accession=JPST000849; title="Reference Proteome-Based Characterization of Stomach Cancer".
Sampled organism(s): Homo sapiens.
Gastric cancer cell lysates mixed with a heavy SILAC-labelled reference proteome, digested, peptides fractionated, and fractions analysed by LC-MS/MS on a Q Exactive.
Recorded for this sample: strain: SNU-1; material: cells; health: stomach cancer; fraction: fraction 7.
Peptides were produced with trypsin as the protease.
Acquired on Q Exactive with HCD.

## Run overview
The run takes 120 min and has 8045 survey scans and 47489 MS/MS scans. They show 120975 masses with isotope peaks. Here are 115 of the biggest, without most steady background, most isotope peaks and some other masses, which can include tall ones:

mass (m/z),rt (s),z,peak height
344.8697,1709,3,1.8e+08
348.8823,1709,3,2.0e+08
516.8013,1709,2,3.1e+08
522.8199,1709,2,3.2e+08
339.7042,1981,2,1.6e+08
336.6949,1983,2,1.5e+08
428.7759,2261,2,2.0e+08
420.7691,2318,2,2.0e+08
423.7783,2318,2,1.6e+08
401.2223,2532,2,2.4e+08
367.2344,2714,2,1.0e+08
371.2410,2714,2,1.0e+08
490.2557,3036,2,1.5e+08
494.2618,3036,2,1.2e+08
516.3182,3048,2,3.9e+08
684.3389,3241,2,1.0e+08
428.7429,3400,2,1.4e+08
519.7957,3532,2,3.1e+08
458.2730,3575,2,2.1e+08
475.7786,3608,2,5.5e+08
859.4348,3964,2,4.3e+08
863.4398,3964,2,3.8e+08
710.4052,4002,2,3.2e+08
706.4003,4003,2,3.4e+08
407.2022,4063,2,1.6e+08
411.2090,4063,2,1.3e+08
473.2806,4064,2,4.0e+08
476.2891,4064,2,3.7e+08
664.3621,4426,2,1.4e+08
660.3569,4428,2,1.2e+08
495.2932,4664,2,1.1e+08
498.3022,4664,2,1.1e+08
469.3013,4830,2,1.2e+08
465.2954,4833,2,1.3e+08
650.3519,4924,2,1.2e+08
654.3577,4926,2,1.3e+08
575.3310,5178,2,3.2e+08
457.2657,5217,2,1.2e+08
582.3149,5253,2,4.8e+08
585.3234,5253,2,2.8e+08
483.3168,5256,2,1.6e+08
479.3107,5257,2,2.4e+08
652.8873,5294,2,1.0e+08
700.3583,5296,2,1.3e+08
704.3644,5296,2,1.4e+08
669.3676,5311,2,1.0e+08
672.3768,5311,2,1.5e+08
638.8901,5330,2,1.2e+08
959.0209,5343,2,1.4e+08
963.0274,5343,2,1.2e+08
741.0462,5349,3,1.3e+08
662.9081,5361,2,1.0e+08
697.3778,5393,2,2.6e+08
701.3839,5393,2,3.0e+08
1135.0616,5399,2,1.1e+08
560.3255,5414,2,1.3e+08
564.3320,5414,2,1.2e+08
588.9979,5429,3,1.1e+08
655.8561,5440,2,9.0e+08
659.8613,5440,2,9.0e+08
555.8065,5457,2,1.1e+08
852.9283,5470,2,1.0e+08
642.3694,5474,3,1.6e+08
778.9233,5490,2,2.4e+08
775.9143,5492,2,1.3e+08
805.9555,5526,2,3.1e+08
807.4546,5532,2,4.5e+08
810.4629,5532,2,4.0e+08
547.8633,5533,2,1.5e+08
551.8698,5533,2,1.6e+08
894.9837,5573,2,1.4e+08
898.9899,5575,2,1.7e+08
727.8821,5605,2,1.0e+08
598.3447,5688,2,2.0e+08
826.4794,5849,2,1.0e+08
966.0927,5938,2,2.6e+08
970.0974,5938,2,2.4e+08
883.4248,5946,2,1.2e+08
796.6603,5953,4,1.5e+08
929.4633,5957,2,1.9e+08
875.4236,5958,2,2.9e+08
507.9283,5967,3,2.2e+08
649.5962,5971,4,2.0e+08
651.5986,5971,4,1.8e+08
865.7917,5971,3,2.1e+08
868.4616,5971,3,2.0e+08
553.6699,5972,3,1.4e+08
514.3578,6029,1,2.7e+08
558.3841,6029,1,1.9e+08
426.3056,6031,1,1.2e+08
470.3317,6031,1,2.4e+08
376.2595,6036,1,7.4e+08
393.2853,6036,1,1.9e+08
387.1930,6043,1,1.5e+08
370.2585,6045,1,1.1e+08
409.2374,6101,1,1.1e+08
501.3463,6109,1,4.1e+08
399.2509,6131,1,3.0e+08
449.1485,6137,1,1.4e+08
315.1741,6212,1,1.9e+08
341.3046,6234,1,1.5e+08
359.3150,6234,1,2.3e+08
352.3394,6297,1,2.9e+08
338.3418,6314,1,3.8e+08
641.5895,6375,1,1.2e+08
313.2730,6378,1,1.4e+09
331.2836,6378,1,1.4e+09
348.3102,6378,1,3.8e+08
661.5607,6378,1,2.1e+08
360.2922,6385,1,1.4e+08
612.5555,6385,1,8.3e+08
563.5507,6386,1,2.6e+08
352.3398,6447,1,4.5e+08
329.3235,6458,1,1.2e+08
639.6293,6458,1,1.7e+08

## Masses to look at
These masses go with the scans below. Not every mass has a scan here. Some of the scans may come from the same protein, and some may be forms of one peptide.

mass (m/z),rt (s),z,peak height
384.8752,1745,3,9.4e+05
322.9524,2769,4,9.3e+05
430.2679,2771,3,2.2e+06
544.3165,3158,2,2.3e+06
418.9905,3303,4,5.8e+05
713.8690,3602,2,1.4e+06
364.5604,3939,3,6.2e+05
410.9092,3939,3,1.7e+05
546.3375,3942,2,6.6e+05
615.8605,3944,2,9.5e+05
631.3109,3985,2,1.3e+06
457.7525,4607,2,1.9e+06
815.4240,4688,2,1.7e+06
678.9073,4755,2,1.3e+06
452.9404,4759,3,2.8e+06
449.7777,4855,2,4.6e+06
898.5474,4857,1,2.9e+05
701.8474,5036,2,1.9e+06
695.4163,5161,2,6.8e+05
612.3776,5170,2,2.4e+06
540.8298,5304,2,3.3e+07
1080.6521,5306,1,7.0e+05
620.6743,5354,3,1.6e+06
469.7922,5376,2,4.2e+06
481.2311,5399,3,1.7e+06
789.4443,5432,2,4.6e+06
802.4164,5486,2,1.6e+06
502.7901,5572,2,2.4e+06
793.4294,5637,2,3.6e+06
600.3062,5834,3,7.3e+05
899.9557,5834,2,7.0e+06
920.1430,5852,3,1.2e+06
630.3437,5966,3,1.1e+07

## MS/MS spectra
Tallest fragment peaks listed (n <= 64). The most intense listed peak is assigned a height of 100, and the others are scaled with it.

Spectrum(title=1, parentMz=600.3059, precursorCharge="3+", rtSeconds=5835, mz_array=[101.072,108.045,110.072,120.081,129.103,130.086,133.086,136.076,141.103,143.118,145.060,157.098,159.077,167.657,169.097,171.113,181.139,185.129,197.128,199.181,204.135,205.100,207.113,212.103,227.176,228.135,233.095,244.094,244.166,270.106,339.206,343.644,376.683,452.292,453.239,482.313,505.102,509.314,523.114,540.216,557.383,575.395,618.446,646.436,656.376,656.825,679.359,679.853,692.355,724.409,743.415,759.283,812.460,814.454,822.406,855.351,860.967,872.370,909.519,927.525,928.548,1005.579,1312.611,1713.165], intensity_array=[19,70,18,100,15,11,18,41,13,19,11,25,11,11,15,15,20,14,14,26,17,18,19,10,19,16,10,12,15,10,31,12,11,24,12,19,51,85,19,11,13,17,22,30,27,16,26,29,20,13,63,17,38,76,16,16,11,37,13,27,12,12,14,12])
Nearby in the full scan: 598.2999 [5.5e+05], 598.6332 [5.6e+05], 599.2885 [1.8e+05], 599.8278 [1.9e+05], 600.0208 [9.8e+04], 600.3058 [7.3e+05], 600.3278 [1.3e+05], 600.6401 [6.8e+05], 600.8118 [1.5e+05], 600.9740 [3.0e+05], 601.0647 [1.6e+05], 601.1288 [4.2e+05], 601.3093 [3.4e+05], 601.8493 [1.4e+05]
Possible identities:
- GDADQASNILASFGLSAR(+6) | high
Peak identities: 181.139 -> y1; 339.206 -> y3; 452.292 -> y4; 509.314 -> y5; 656.376 -> y6; 743.415 -> y7; 814.454 -> y8; 927.525 -> y9; 244.094 -> b3; 759.283 -> b8; 872.370 -> b9; 909.519 -> y9-H2O; 855.351 -> b9-NH3; 145.060 -> a2; 101.072 -> Q immonium; 120.081 -> F immonium

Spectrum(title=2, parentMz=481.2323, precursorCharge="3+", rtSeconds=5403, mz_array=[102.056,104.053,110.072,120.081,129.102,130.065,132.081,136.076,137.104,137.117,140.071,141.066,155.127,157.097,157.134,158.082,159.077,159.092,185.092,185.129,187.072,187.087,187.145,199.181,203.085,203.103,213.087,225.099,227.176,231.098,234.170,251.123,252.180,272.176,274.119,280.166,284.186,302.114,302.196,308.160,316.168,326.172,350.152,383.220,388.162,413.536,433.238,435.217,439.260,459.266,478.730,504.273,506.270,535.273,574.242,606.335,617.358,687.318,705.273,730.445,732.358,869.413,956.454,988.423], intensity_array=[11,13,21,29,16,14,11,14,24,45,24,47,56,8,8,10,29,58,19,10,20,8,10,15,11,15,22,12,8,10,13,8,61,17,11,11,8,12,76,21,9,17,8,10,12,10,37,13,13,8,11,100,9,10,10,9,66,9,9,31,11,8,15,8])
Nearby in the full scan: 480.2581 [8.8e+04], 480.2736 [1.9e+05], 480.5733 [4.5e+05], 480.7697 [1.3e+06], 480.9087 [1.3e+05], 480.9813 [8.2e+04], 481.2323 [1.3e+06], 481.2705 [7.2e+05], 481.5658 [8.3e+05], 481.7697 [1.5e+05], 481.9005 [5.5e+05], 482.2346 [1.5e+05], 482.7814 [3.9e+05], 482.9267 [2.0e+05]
Possible identities:
- ADWLSHYWMPK(+8) | high
Peak identities: 155.127 -> y1; 252.180 -> y2; 383.220 -> y3; 732.358 -> y5; 435.217 -> y6²⁺; 956.454 -> y7; 478.730 -> y7²⁺; 535.273 -> y8²⁺; 187.072 -> b2; 137.117 -> y1-H2O; 234.170 -> y2-H2O; 159.077 -> a2; 388.162 -> int(SHY); 574.242 -> int(SHYW); 104.053 -> M immonium; 110.072 -> H immonium; 136.076 -> Y immonium; 159.092 -> W immonium

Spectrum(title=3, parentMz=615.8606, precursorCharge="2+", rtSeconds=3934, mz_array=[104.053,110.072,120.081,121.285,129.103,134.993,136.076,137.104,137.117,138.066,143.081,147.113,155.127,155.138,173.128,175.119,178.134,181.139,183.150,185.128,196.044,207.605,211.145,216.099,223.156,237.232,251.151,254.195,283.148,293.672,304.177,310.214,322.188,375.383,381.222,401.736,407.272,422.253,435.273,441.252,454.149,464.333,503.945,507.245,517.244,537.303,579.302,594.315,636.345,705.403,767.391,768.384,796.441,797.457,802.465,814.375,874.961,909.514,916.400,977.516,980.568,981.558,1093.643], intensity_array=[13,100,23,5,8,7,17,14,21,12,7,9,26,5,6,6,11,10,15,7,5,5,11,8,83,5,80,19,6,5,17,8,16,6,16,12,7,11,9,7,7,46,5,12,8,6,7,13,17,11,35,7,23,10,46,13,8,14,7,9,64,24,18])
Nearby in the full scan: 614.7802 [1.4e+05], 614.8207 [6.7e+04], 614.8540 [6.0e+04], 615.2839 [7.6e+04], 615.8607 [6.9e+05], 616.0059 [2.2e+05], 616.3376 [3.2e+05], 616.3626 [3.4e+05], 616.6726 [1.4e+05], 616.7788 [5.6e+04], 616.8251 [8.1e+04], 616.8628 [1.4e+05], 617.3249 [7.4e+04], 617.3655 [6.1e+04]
Possible identities:
- HLAISNMPLVK(+8) | high
Peak identities: 155.127 -> y1; 254.195 -> y2; 464.333 -> y4; 796.441 -> y7; 980.568 -> y9; 1093.643 -> y10; 251.151 -> b2; 322.188 -> b3; 435.273 -> b4; 636.345 -> b6; 767.391 -> b7; 977.516 -> b9; 137.117 -> y1-H2O; 304.177 -> b3-H2O; 223.156 -> a2; 183.150 -> int(PL-CO); 185.128 -> int(LA); 211.145 -> int(PL); 310.214 -> int(PLV); 441.252 -> int(MPLV); 104.053 -> M immonium; 110.072 -> H immonium

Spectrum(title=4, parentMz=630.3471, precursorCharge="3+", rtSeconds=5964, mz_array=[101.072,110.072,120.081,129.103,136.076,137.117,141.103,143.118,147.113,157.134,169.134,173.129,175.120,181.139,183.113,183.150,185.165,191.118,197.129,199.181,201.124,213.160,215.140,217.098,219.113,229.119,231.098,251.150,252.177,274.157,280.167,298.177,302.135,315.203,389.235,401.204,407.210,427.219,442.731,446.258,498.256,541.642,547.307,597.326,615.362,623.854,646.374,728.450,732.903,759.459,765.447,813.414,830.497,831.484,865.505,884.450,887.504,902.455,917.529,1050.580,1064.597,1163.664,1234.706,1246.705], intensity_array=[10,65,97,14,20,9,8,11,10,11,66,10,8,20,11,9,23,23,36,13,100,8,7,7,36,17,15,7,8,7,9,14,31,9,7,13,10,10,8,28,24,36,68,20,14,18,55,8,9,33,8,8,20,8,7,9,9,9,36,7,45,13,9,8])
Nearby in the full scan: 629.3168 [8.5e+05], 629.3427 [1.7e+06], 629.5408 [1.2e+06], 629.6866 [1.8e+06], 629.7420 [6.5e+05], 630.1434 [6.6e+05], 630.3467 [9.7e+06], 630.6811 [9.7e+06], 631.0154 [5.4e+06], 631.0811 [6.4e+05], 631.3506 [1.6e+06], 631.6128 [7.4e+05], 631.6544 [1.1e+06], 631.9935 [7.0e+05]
Possible identities:
- DLPVTEAVFSALVTGHAR(+6) | high
Peak identities: 181.139 -> y1; 252.177 -> y2; 389.235 -> y3; 446.258 -> y4; 547.307 -> y5; 274.157 -> y5²⁺; 646.374 -> y6; 759.459 -> y7; 830.497 -> y8; 917.529 -> y9; 1064.597 -> y10; 1163.664 -> y11; 1234.706 -> y12; 732.903 -> y14²⁺; 887.504 -> y17²⁺; 229.119 -> b2; 201.124 -> a2; 298.177 -> a3; 169.134 -> int(PV-CO); 185.165 -> int(LV-CO); 197.129 -> int(PV); 213.160 -> int(LV); 231.098 -> int(TE); 302.135 -> int(TEA); 401.204 -> int(VTEA); 427.219 -> int(PVTE); 498.256 -> int(PVTEA); 597.326 -> int(PVTEAV); 110.072 -> H immonium; 120.081 -> F immonium

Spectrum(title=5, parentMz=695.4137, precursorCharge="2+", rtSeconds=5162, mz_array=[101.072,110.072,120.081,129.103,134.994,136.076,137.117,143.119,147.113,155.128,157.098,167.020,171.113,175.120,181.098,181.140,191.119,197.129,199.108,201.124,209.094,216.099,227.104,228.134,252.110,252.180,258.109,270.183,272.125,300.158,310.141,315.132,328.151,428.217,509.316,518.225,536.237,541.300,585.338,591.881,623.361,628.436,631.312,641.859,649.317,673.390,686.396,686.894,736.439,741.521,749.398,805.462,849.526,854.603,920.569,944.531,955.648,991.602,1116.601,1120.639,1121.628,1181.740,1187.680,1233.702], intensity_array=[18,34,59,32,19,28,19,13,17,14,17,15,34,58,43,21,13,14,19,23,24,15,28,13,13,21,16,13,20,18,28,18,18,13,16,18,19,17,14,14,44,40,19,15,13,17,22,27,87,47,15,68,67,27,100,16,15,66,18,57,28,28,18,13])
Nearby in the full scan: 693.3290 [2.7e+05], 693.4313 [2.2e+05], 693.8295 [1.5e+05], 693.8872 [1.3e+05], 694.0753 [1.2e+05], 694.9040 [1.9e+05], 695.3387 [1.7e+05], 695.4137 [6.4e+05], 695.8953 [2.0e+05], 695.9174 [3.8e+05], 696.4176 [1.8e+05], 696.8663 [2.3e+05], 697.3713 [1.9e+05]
Possible identities:
- LGVEAALINTNLR(+6) | high
Peak identities: 181.140 -> y1; 509.316 -> y4; 623.361 -> y5; 736.439 -> y6; 849.526 -> y7; 920.569 -> y8; 991.602 -> y9; 1120.639 -> y10; 171.113 -> b2; 270.183 -> b3; 541.300 -> b6; 143.119 -> a2; 686.894 -> p-NH3²⁺; 272.125 -> int(EAA); 300.158 -> int(VEA)

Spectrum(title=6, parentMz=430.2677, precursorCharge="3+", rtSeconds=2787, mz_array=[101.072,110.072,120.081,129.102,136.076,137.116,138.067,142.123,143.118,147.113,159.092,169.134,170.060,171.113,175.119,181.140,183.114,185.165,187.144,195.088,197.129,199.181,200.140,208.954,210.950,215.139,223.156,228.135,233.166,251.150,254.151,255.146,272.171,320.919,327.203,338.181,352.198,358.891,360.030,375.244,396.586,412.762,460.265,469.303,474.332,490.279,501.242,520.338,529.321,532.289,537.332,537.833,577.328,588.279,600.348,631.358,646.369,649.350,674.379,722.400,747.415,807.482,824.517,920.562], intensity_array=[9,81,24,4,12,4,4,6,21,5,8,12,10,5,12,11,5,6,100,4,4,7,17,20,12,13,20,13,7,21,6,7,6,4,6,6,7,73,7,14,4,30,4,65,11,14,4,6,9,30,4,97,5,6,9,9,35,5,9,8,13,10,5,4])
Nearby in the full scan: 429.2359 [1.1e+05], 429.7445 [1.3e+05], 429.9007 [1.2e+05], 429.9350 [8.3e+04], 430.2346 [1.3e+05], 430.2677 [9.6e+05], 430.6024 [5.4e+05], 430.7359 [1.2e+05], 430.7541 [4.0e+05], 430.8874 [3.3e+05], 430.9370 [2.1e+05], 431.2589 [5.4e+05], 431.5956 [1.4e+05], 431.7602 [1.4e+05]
Possible identities:
- TIHLSSIR(+6)PPR(+6) | high
Peak identities: 181.140 -> y1; 375.244 -> y3; 824.517 -> y7; 412.762 -> y7²⁺; 469.303 -> y8²⁺; 537.833 -> y9²⁺; 358.891 -> y9³⁺; 396.586 -> y10³⁺; 215.139 -> b2; 352.198 -> b3; 520.338 -> y4-NH3; 807.482 -> y7-NH3; 920.562 -> y8-NH3; 529.321 -> y9-NH3²⁺; 197.129 -> b2-H2O; 187.144 -> a2; 223.156 -> int(IH-CO); 251.150 -> int(IH); 338.181 -> int(HLS); 110.072 -> H immonium

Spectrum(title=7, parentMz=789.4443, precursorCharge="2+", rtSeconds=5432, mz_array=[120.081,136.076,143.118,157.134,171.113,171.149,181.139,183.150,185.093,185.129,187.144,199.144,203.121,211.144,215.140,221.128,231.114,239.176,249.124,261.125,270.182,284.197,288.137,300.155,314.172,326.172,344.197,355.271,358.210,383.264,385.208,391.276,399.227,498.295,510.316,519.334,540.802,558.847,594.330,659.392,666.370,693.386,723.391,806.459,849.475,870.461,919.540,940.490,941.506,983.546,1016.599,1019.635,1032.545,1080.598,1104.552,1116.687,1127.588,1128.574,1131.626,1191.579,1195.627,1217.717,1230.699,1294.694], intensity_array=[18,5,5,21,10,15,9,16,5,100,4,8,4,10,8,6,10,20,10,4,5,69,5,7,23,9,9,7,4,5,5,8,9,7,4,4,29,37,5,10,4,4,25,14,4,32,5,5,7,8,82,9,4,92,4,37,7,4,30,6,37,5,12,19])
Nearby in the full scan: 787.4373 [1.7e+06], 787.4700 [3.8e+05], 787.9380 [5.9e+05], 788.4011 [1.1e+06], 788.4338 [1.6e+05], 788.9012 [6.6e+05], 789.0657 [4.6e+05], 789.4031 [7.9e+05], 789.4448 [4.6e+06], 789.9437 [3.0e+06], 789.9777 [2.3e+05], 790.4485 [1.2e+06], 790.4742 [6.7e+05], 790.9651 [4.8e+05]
Possible identities:
- LAVVDPLFGM(ox)QPIR(+6) | high
Peak identities: 181.139 -> y1; 391.276 -> y3; 519.334 -> y4; 666.370 -> y5; 723.391 -> y6; 870.461 -> y7; 983.546 -> y8; 1080.598 -> y9; 540.802 -> y9²⁺; 1195.627 -> y10; 1294.694 -> y11; 185.129 -> b2; 284.197 -> b3; 383.264 -> b4; 498.295 -> b5; 659.392 -> y6-CH4SO; 806.459 -> y7-CH4SO; 1016.599 -> y9-CH4SO; 1131.626 -> y10-CH4SO; 1230.699 -> y11-CH4SO; 157.134 -> a2; 355.271 -> a4; 143.118 -> int(AV-CO); 171.113 -> int(AV); 171.149 -> int(VV-CO); 183.150 -> int(PL-CO); 199.144 -> int(VV); 211.144 -> int(PL); 270.182 -> int(AVV); 314.172 -> int(VVD); 326.172 -> int(DPL); 358.210 -> int(PLF); 385.208 -> int(AVVD); 120.081 -> F immonium

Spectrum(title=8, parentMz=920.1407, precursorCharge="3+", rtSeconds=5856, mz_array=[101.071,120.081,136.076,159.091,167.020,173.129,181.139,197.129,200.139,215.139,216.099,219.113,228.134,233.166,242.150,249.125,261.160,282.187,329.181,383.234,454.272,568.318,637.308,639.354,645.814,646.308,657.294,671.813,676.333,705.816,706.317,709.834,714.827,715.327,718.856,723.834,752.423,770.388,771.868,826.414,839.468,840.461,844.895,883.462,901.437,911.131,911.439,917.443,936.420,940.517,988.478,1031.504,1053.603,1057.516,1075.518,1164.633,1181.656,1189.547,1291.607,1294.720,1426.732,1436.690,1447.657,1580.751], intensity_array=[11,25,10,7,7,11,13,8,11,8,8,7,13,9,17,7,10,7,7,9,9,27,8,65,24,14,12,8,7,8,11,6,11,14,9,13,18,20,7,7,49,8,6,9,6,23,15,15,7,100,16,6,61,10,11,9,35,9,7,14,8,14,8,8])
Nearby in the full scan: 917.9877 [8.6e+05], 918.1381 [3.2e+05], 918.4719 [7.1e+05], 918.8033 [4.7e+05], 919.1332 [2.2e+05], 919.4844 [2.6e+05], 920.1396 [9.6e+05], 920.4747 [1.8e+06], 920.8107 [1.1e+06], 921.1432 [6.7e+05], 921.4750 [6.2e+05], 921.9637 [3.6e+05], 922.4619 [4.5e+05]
Possible identities:
- FAAEHTIFASNTSSLQITSIANATTR(+6) | high
Peak identities: 181.139 -> y1; 282.187 -> y2; 383.234 -> y3; 454.272 -> y4; 568.318 -> y5; 639.354 -> y6; 752.423 -> y7; 839.468 -> y8; 940.517 -> y9; 1053.603 -> y10; 1181.656 -> y11; 1294.720 -> y12; 219.113 -> b2; 657.294 -> b6; 770.388 -> b7; 917.443 -> b8; 988.478 -> b9; 1075.518 -> b10; 1189.547 -> b11; 645.814 -> b12²⁺; 1164.633 -> y11-NH3; 1057.516 -> b10-H2O; 637.308 -> b12-NH3²⁺; 1447.657 -> b14-NH3; 723.834 -> b14-H2O²⁺; 844.895 -> b16-NH3²⁺; 901.437 -> b17-NH3²⁺; 197.129 -> int(TI-H2O); 215.139 -> int(TI); 216.099 -> int(NT); 233.166 -> int(IF-CO); 242.150 -> int(LQ); 261.160 -> int(IF); 329.181 -> int(SLQ); 101.071 -> Q immonium; 120.081 -> F immonium

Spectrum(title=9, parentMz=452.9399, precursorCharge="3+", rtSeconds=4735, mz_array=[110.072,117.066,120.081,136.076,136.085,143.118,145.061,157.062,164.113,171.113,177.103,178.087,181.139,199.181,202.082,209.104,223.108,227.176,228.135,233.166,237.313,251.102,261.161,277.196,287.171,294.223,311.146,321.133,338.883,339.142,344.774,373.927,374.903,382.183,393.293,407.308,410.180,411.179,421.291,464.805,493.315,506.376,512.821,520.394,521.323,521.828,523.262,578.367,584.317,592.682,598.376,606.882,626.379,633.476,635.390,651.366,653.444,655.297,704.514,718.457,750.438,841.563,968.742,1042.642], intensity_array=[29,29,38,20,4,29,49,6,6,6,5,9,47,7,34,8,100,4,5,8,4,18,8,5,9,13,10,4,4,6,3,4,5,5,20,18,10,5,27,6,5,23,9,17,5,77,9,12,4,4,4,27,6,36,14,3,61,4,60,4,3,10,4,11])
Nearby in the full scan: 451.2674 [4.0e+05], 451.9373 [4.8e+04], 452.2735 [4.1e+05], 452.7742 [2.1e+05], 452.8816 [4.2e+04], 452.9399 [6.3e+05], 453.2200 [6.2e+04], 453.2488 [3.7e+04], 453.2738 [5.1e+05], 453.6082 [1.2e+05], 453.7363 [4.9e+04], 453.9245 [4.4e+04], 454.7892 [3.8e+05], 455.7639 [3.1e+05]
Possible identities:
- SGGLGGSHALLLLR(+6) | high
Peak identities: 181.139 -> y1; 294.223 -> y2; 407.308 -> y3; 520.394 -> y4; 633.476 -> y5; 704.514 -> y6; 421.291 -> y7²⁺; 464.805 -> y8²⁺; 493.315 -> y9²⁺; 1042.642 -> y10; 521.828 -> y10²⁺; 578.367 -> y11²⁺; 606.882 -> y12²⁺; 635.390 -> y13²⁺; 145.061 -> b2; 202.082 -> b3; 164.113 -> y1-NH3; 277.196 -> y2-NH3; 512.821 -> y10-H2O²⁺; 626.379 -> y13-H2O²⁺; 117.066 -> a2; 143.118 -> int(GL-CO); 171.113 -> int(GL); 199.181 -> int(LL-CO); 209.104 -> int(HA); 227.176 -> int(LL); 228.135 -> int(GGL); 339.142 -> int(GGSH); 110.072 -> H immonium

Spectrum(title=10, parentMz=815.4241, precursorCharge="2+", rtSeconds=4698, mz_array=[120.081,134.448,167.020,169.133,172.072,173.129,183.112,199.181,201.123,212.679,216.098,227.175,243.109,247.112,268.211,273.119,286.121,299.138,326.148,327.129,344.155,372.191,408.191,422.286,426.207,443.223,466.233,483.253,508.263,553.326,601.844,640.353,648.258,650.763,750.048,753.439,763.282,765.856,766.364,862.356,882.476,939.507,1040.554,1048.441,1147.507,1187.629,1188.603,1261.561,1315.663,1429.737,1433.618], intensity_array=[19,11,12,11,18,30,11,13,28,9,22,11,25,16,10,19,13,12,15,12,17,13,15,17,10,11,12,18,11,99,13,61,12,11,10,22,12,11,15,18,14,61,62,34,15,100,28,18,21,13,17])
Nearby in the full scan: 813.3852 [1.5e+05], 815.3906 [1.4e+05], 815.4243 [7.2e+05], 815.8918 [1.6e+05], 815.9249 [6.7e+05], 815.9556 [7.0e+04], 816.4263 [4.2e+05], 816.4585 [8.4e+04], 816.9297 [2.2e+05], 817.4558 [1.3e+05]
Possible identities:
- VTNGAFTGEISPGMIK(+8) | high
Peak identities: 268.211 -> y2; 553.326 -> y5; 640.353 -> y6; 753.439 -> y7; 882.476 -> y8; 939.507 -> y9; 1040.554 -> y10; 1187.629 -> y11; 1315.663 -> y13; 1429.737 -> y14; 201.123 -> b2; 372.191 -> b4; 443.223 -> b5; 183.112 -> b2-H2O; 426.207 -> b5-NH3; 173.129 -> a2; 172.072 -> int(NG); 216.098 -> int(TN); 243.109 -> int(NGA); 273.119 -> int(TNG); 286.121 -> int(PGM); 344.155 -> int(TNGA); 120.081 -> F immonium

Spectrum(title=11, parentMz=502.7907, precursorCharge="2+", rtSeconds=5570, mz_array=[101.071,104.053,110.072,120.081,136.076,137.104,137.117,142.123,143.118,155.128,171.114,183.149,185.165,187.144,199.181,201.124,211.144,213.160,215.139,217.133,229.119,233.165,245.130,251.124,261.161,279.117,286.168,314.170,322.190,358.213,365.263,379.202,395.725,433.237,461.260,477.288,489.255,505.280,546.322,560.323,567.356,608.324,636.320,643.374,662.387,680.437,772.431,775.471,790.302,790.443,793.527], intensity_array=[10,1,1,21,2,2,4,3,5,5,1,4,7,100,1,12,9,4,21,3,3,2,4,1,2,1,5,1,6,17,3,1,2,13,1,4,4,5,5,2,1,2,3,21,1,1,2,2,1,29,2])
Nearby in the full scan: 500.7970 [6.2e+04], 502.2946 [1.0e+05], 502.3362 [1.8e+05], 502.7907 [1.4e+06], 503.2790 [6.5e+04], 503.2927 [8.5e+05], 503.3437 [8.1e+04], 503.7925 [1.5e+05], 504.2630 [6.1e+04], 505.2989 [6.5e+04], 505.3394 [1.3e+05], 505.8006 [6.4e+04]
Possible identities:
- TIFPLFMK(+8) | high
Peak identities: 155.128 -> y1; 286.168 -> y2; 433.237 -> y3; 546.322 -> y4; 643.374 -> y5; 322.190 -> y5²⁺; 790.443 -> y6; 395.725 -> y6²⁺; 215.139 -> b2; 137.117 -> y1-H2O; 187.144 -> a2; 183.149 -> int(PL-CO); 211.144 -> int(PL); 217.133 -> int(FP-CO); 233.165 -> int(IF-CO); 245.130 -> int(FP); 261.161 -> int(IF); 279.117 -> int(FM); 358.213 -> int(IFP); 489.255 -> int(PLFM); 505.280 -> int(FPLF); 104.053 -> M immonium; 120.081 -> F immonium

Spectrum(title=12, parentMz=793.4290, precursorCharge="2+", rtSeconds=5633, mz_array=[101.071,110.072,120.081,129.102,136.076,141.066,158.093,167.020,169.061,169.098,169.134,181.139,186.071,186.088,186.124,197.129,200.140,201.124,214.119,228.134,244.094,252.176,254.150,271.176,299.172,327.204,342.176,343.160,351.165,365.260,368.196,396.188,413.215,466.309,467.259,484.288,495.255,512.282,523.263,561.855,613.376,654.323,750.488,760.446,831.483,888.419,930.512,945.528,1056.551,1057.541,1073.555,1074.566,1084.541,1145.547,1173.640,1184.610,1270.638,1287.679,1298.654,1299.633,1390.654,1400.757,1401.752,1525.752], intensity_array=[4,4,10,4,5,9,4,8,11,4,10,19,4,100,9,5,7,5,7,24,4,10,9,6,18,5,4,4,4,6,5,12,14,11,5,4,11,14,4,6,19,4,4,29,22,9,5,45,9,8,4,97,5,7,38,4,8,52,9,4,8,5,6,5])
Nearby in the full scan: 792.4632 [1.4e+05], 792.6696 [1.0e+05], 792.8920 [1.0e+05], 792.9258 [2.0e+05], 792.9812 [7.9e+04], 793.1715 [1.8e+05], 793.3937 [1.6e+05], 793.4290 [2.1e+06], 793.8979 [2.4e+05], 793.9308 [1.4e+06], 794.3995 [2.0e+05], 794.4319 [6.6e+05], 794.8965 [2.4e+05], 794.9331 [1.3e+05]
Possible identities:
- ANINVENAFFTLAR(+6) | high
Peak identities: 181.139 -> y1; 252.176 -> y2; 365.260 -> y3; 466.309 -> y4; 613.376 -> y5; 760.446 -> y6; 831.483 -> y7; 945.528 -> y8; 1074.566 -> y9; 1173.640 -> y10; 1287.679 -> y11; 1400.757 -> y12; 186.088 -> b2; 299.172 -> b3; 413.215 -> b4; 512.282 -> b5; 1056.551 -> y9-H2O; 1057.541 -> y9-NH3; 169.061 -> b2-NH3; 396.188 -> b4-NH3; 495.255 -> b5-NH3; 158.093 -> a2; 271.176 -> a3; 484.288 -> a5; 186.124 -> int(NV-CO); 200.140 -> int(NI-CO); 214.119 -> int(NV); 228.134 -> int(NI); 244.094 -> int(EN); 327.204 -> int(INV); 342.176 -> int(NIN); 343.160 -> int(NVE); 120.081 -> F immonium; 1401.752 -> y12 13C

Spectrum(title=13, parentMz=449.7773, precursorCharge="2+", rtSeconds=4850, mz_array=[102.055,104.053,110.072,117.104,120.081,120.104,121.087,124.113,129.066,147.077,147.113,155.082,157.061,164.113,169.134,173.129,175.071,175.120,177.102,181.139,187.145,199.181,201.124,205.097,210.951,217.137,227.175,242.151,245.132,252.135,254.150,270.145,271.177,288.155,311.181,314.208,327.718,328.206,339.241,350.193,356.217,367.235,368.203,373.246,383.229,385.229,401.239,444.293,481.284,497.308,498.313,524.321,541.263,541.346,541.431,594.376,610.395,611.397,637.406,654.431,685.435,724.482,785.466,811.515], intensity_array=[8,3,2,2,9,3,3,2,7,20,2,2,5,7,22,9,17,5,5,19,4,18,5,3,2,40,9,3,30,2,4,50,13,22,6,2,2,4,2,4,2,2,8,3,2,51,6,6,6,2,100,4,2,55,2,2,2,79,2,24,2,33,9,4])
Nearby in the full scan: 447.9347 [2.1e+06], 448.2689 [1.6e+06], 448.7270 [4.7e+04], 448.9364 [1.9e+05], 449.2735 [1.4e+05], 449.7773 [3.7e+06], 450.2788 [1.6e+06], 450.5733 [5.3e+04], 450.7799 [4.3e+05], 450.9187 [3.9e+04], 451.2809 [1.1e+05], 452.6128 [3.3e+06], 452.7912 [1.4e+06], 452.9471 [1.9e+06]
Possible identities:
- SSLLLGFR(+6) | high
Peak identities: 181.139 -> y1; 328.206 -> y2; 385.229 -> y3; 498.313 -> y4; 611.397 -> y5; 724.482 -> y6; 811.515 -> y7; 175.071 -> b2; 288.155 -> b3; 401.239 -> b4; 164.113 -> y1-NH3; 311.181 -> y2-NH3; 368.203 -> y3-NH3; 481.284 -> y4-NH3; 594.376 -> y5-NH3; 157.061 -> b2-H2O; 270.145 -> b3-H2O; 383.229 -> b4-H2O; 147.077 -> a2; 373.246 -> a4; 173.129 -> int(SL-CO); 177.102 -> int(GF-CO); 199.181 -> int(LL-CO); 201.124 -> int(SL); 205.097 -> int(GF); 227.175 -> int(LL); 314.208 -> int(SLL); 120.081 -> F immonium

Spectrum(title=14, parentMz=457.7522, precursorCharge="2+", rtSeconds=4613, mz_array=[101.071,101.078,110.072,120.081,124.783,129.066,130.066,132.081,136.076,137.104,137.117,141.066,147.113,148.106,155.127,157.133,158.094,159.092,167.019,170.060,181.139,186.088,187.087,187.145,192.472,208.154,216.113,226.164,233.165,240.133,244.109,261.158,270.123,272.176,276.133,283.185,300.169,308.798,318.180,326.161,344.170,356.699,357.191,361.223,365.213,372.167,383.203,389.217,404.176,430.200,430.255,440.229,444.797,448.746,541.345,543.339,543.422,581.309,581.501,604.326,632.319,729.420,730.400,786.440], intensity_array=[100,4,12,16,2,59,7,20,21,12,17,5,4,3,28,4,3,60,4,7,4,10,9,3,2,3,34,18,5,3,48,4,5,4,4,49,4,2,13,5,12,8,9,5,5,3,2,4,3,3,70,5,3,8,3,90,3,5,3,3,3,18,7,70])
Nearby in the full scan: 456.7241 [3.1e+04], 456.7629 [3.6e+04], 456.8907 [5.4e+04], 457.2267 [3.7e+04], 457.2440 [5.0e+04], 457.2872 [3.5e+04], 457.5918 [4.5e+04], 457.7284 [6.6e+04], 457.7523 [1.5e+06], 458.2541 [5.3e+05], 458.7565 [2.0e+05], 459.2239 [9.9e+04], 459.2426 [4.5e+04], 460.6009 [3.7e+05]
Possible identities:
- GAGWLFGAK(+8) | high
Peak identities: 155.127 -> y1; 226.164 -> y2; 283.185 -> y3; 430.255 -> y4; 543.339 -> y5; 272.176 -> y5²⁺; 729.420 -> y6; 365.213 -> y6²⁺; 786.440 -> y7; 129.066 -> b2; 186.088 -> b3; 372.167 -> b4; 632.319 -> b6; 137.117 -> y1-H2O; 208.154 -> y2-H2O; 356.699 -> y6-NH3²⁺; 101.071 -> a2; 158.094 -> a3; 344.170 -> a4; 604.326 -> a6; 448.746 -> p-H2O²⁺; 216.113 -> int(GW-CO); 233.165 -> int(LF-CO); 244.109 -> int(GW); 261.158 -> int(LF); 276.133 -> int(FGA); 300.169 -> int(WL); 318.180 -> int(LFG); 357.191 -> int(GWL); 389.217 -> int(LFGA); 120.081 -> F immonium; 159.092 -> W immonium

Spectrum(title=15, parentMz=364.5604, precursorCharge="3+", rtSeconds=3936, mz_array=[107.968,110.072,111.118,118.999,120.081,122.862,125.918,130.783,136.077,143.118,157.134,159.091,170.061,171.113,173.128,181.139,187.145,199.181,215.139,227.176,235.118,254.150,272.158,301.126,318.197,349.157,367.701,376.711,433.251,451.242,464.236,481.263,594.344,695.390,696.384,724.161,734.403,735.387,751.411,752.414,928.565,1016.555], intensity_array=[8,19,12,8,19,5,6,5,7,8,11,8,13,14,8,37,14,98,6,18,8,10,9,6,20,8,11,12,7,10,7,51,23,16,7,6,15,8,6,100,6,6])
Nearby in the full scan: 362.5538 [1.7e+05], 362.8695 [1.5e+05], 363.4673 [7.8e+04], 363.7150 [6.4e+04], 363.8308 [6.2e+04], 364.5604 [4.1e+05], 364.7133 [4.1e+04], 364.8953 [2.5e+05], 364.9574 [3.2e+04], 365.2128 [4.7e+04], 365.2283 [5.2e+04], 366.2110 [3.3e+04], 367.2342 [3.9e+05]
Possible identities:
- LLIGTLYHR(+6) | high
Peak identities: 181.139 -> y1; 318.197 -> y2; 481.263 -> y3; 594.344 -> y4; 695.390 -> y5; 752.414 -> y6; 376.711 -> y6²⁺; 433.251 -> y7²⁺; 227.176 -> b2; 464.236 -> y3-NH3; 734.403 -> y6-H2O; 735.387 -> y6-NH3; 367.701 -> y6-H2O²⁺; 199.181 -> a2; 143.118 -> int(IG-CO); 171.113 -> int(IG); 187.145 -> int(TL-CO); 215.139 -> int(TL); 254.150 -> int(IGT-H2O); 272.158 -> int(IGT); 110.072 -> H immonium; 136.077 -> Y immonium

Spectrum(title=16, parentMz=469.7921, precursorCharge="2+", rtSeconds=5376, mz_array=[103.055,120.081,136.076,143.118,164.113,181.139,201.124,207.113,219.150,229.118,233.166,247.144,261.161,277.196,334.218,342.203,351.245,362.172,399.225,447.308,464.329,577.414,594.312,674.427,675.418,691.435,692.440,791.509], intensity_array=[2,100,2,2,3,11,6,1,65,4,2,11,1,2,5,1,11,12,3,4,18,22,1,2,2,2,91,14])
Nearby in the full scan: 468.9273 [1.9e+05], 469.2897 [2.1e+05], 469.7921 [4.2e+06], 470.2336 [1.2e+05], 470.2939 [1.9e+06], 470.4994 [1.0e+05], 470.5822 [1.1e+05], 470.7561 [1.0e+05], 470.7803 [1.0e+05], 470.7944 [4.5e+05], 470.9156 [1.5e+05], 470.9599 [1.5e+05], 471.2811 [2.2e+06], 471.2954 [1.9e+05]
Possible identities:
- FVDILGLR(+6) | high
Peak identities: 181.139 -> y1; 351.245 -> y3; 464.329 -> y4; 577.414 -> y5; 692.440 -> y6; 791.509 -> y7; 247.144 -> b2; 362.172 -> b3; 164.113 -> y1-NH3; 277.196 -> y2-NH3; 334.218 -> y3-NH3; 447.308 -> y4-NH3; 674.427 -> y6-H2O; 675.418 -> y6-NH3; 219.150 -> a2; 201.124 -> int(DI-CO); 229.118 -> int(DI); 342.203 -> int(DIL); 399.225 -> int(DILG); 120.081 -> F immonium

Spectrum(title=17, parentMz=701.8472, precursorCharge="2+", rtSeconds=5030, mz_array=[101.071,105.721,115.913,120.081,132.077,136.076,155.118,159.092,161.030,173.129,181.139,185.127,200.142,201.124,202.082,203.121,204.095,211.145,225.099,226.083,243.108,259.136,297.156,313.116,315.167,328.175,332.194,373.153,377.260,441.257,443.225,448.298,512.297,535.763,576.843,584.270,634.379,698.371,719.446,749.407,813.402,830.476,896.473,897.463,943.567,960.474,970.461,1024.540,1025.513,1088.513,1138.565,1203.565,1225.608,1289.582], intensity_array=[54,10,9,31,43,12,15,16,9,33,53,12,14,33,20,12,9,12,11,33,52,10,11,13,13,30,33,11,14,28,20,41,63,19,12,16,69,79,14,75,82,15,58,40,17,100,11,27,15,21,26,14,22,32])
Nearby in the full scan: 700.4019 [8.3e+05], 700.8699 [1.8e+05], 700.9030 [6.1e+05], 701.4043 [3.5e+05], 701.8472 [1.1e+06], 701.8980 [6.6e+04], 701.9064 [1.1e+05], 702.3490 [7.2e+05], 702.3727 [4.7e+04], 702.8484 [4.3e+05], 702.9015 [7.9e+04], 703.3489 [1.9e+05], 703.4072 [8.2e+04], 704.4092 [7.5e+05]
Possible identities:
- ISNQFDWALM(ox)R(+6) | high
Peak identities: 181.139 -> y1; 328.175 -> y2; 441.257 -> y3; 512.297 -> y4; 698.371 -> y5; 813.402 -> y6; 960.474 -> y7; 1088.513 -> y8; 201.124 -> b2; 315.167 -> b3; 443.225 -> b4; 377.260 -> y3-CH4SO; 448.298 -> y4-CH4SO; 634.379 -> y5-CH4SO; 749.407 -> y6-CH4SO; 896.473 -> y7-CH4SO; 535.763 -> y8-H2O²⁺; 1225.608 -> y10-CH4SO; 297.156 -> b3-H2O; 173.129 -> a2; 185.127 -> int(AL); 202.082 -> int(SN); 243.108 -> int(NQ); 373.153 -> int(DWA); 101.071 -> Q immonium; 120.081 -> F immonium; 159.092 -> W immonium

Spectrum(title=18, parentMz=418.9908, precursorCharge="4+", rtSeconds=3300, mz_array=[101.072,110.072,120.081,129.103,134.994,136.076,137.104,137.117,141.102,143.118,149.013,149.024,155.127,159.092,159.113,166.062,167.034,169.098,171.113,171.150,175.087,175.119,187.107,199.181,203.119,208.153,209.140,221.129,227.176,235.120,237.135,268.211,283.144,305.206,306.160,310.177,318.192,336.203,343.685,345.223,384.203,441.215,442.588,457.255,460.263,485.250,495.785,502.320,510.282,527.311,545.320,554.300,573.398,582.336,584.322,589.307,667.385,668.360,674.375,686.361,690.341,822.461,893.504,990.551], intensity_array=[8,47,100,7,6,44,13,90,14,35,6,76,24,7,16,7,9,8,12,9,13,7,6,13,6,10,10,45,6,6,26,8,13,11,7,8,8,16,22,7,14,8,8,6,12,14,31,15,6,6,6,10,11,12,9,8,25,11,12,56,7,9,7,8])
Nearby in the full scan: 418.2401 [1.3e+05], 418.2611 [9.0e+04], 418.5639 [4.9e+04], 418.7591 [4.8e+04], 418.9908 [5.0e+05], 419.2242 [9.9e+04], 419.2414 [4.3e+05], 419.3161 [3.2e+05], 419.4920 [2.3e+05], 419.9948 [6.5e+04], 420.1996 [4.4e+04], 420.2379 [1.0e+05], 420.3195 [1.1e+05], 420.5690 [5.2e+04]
Possible identities:
- TFVHVVPAK(+8)PEGTFK(+8) | high
Peak identities: 155.127 -> y1; 460.263 -> y4; 589.307 -> y5; 686.361 -> y6; 343.685 -> y6²⁺; 822.461 -> y7; 893.504 -> y8; 990.551 -> y9; 495.785 -> y9²⁺; 545.320 -> y10²⁺; 442.588 -> y12³⁺; 485.250 -> b4; 584.322 -> b5; 137.117 -> y1-H2O; 668.360 -> y6-H2O; 221.129 -> a2; 457.255 -> a4; 305.206 -> int(PAK(+8)); 336.203 -> int(VHV); 384.203 -> int(FVH); 110.072 -> H immonium; 120.081 -> F immonium

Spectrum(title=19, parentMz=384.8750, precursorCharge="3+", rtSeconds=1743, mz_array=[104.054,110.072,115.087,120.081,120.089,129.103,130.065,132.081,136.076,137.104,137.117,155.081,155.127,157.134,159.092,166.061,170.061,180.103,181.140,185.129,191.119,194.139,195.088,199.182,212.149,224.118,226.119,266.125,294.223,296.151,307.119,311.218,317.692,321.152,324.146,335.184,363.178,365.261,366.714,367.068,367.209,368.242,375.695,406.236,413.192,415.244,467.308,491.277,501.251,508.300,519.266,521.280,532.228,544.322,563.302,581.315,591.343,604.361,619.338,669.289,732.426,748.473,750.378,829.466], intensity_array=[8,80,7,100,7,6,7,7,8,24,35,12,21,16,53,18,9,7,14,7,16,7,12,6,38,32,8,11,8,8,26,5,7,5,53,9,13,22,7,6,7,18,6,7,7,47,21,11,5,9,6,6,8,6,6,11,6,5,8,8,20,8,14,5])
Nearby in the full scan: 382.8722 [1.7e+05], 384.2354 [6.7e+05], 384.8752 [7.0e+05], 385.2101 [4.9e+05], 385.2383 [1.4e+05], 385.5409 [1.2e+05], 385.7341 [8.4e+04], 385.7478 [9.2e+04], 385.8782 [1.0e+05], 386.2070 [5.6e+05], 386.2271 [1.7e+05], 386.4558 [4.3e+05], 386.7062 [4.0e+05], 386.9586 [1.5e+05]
Possible identities:
- WHPGAHVGVGK(+8) | fairly high
Peak identities: 155.127 -> y1; 212.149 -> y2; 311.218 -> y3; 368.242 -> y4; 467.308 -> y5; 604.361 -> y6; 732.426 -> y8; 366.714 -> y8²⁺; 415.244 -> y9²⁺; 324.146 -> b2; 137.117 -> y1-H2O; 194.139 -> y2-H2O; 266.125 -> b5-H2O²⁺; 296.151 -> a2; 226.119 -> int(PGA); 363.178 -> int(HPGA); 519.266 -> int(PGAHVG); 110.072 -> H immonium; 159.092 -> W immonium

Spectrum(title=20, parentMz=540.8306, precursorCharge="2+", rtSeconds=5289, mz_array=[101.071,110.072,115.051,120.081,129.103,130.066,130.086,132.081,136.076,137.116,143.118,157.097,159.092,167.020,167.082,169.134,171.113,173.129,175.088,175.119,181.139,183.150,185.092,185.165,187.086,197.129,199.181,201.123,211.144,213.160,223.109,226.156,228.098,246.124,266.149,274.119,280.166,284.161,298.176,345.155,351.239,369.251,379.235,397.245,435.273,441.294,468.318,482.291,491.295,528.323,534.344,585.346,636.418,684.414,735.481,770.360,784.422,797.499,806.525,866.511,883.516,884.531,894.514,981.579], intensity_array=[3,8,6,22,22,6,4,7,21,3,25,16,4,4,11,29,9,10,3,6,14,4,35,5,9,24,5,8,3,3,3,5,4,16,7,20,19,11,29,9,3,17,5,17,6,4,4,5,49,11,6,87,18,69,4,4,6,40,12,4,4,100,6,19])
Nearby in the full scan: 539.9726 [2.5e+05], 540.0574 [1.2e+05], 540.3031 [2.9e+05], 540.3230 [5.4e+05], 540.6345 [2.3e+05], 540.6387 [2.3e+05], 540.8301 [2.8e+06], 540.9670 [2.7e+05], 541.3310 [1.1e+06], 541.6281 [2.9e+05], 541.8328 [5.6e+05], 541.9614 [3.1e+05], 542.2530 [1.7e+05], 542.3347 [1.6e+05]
Possible identities:
- VPSLVGSFIR(+6) | high
Peak identities: 181.139 -> y1; 441.294 -> y3; 528.323 -> y4; 585.346 -> y5; 684.414 -> y6; 797.499 -> y7; 884.531 -> y8; 981.579 -> y9; 491.295 -> y9²⁺; 197.129 -> b2; 284.161 -> b3; 397.245 -> b4; 482.291 -> y9-H2O²⁺; 266.149 -> b3-H2O; 379.235 -> b4-H2O; 169.134 -> a2; 369.251 -> a4; 129.103 -> int(VG-CO); 157.097 -> int(VG); 167.082 -> int(PS-H2O); 173.129 -> int(SL-CO); 185.092 -> int(PS); 185.165 -> int(LV-CO); 201.123 -> int(SL); 213.160 -> int(LV); 280.166 -> int(PSL-H2O); 298.176 -> int(PSL); 120.081 -> F immonium

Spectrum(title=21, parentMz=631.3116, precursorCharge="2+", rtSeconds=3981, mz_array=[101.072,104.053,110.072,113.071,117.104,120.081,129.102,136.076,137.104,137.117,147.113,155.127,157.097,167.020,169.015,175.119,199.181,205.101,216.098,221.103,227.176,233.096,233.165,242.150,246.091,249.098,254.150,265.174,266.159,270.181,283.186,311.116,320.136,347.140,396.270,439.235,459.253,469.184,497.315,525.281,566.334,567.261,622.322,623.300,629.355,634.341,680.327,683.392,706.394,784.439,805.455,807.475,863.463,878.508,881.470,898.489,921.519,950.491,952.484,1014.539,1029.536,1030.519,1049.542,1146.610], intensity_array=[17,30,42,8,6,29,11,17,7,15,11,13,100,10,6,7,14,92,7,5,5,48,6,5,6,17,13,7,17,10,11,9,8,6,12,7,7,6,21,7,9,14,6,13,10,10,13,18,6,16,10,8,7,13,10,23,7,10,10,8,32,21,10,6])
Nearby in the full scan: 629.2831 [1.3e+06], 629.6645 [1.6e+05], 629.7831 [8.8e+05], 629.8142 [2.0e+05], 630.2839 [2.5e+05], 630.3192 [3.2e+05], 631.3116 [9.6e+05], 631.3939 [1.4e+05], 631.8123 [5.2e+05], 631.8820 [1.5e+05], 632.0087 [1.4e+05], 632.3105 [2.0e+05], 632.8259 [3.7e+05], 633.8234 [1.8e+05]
Possible identities:
- TMMNTWTLQK(+8) | high
Peak identities: 155.127 -> y1; 283.186 -> y2; 396.270 -> y3; 497.315 -> y4; 683.392 -> y5; 784.439 -> y6; 898.489 -> y7; 1029.536 -> y8; 233.096 -> b2; 137.117 -> y1-H2O; 265.174 -> y2-H2O; 266.159 -> y2-NH3; 881.470 -> y7-NH3; 205.101 -> a2; 347.140 -> int(MNT); 101.072 -> Q immonium; 104.053 -> M immonium

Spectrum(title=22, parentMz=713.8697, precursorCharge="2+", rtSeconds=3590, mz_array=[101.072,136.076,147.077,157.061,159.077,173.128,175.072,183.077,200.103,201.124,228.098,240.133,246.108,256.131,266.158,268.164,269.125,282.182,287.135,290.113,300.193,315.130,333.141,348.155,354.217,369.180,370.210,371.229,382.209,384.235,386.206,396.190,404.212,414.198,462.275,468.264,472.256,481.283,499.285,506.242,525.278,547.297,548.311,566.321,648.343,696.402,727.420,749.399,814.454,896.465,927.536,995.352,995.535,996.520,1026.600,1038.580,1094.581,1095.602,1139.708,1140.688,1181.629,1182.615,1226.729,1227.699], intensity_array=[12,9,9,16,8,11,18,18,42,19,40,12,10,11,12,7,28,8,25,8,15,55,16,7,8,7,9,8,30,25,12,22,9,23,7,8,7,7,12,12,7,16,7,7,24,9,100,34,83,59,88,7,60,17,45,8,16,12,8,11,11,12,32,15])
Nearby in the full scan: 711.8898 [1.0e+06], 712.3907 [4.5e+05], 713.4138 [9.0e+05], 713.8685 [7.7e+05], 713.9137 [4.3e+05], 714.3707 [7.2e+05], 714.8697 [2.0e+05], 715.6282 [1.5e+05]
Possible identities:
- SSASVVFTTYTQK(+8) | high
Peak identities: 384.235 -> y3; 547.297 -> y4; 648.343 -> y5; 749.399 -> y6; 896.465 -> y7; 995.535 -> y8; 1094.581 -> y9; 1181.629 -> y10; 175.072 -> b2; 246.108 -> b3; 333.141 -> b4; 266.158 -> y2-NH3; 157.061 -> b2-H2O; 228.098 -> b3-H2O; 315.130 -> b4-H2O; 414.198 -> b5-H2O; 147.077 -> a2; 101.072 -> Q immonium; 136.076 -> Y immonium

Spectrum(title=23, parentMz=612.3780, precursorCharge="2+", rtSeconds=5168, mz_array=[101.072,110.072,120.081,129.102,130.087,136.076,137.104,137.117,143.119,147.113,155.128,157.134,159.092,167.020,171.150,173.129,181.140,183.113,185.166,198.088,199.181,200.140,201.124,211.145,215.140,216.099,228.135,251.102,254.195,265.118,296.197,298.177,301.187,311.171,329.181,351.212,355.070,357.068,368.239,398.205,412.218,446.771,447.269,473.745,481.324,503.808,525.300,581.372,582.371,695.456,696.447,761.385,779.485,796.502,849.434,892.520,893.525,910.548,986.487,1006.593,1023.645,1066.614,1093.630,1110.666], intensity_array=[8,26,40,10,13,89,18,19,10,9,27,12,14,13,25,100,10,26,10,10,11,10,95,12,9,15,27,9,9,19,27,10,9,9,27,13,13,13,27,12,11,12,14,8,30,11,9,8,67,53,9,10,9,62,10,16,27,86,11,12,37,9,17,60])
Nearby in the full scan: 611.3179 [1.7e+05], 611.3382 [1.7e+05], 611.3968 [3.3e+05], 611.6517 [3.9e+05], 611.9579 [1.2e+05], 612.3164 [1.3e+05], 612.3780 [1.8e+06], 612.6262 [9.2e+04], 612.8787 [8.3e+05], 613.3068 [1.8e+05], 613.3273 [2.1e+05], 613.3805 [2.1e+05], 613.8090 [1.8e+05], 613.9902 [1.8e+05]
Possible identities:
- ISLNTLTLNVK(+8) | high
Peak identities: 155.128 -> y1; 254.195 -> y2; 368.239 -> y3; 481.324 -> y4; 582.371 -> y5; 695.456 -> y6; 796.502 -> y7; 910.548 -> y8; 1110.666 -> y10; 201.124 -> b2; 137.117 -> y1-H2O; 351.212 -> y3-NH3; 779.485 -> y7-NH3; 893.525 -> y8-NH3; 446.771 -> y8-H2O²⁺; 503.808 -> y9-NH3²⁺; 1093.630 -> y10-NH3; 183.113 -> b2-H2O; 296.197 -> b3-H2O; 173.129 -> a2; 198.088 -> int(NT-H2O); 200.140 -> int(LN-CO); 215.140 -> int(TL); 216.099 -> int(NT); 228.135 -> int(LN); 311.171 -> int(LNT-H2O); 329.181 -> int(LNT); 447.269 -> y8-H2O²⁺ 13C

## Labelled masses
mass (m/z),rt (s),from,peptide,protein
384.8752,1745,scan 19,WHPGAHVGVGK(+8),MRPL27
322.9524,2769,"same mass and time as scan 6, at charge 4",TIHLSSIR(+6)PPR(+6),SND1
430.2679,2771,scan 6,TIHLSSIR(+6)PPR(+6),SND1
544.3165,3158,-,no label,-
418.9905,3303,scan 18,TFVHVVPAK(+8)PEGTFK(+8),MRPL27
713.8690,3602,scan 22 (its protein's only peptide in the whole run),SSASVVFTTYTQK(+8),GET4 (rests on one peptide)
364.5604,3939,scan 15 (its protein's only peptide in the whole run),LLIGTLYHR(+6),PON2 (rests on one peptide)
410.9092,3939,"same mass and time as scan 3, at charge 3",HLAISNMPLVK(+8),ERAP1
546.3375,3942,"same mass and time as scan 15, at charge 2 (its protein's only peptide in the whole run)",LLIGTLYHR(+6),PON2 (rests on one peptide)
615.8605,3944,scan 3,HLAISNMPLVK(+8),ERAP1
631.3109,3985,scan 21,TMMNTWTLQK(+8),ERAP1
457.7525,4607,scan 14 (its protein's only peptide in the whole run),GAGWLFGAK(+8),PPP6C (rests on one peptide)
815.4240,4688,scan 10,VTNGAFTGEISPGMIK(+8),TPI1
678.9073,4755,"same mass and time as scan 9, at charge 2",SGGLGGSHALLLLR(+6),LRPPRC
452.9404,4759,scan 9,SGGLGGSHALLLLR(+6),LRPPRC
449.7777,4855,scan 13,SSLLLGFR(+6),LRPPRC
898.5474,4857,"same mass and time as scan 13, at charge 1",SSLLLGFR(+6),LRPPRC
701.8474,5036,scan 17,ISNQFDWALM(ox)R(+6),LRPPRC
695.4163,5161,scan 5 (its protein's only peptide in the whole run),LGVEAALINTNLR(+6),SLC27A4 (rests on one peptide)
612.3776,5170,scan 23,ISLNTLTLNVK(+8),FLOT1
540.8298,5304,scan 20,VPSLVGSFIR(+6),GSTO1
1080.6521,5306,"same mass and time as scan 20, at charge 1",VPSLVGSFIR(+6),GSTO1
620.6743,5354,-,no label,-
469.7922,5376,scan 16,FVDILGLR(+6),CTNNBL1
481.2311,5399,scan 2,ADWLSHYWMPK(+8),ASNS
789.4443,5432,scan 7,LAVVDPLFGM(ox)QPIR(+6),ASNS
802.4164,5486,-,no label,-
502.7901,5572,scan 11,TIFPLFMK(+8),CTNNBL1
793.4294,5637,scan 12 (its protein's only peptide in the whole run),ANINVENAFFTLAR(+6),RAB8A (rests on one peptide)
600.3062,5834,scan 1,GDADQASNILASFGLSAR(+6),MATR3
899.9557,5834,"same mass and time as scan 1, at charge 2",GDADQASNILASFGLSAR(+6),MATR3
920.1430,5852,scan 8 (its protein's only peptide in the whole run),FAAEHTIFASNTSSLQITSIANATTR(+6),HADH (rests on one peptide)
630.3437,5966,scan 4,DLPVTEAVFSALVTGHAR(+6),LRPPRC

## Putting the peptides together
- Scans 2 and 7: 2 peptides of Asparagine synthetase [glutamine-hydrolyzing] (ASNS, P08243). These scans cover residues 50-63 and 530-540 of its 561 residues.
- Scans 3 and 21: 2 peptides of Endoplasmic reticulum aminopeptidase 1 (ERAP1, Q9NZ08). These scans cover residues 213-223 and 519-528 of its 941 residues.
- Scans 4, 9, 13 and 17: 4 peptides of Leucine-rich PPR motif-containing protein, mitochondrial (LRPPRC, P42704). These scans cover residues 79-89, 115-128, 227-244 and 542-549 of its 1394 residues.
- Scans 11 and 16: 2 peptides of Beta-catenin-like protein 1 (CTNNBL1, Q8WYA6). These scans cover residues 373-388 of its 563 residues.
- Scans 18 and 19: 2 peptides of Large ribosomal subunit protein bL27m (MRPL27, Q9P0M9). These scans cover residues 75-85 and 129-143 of its 148 residues.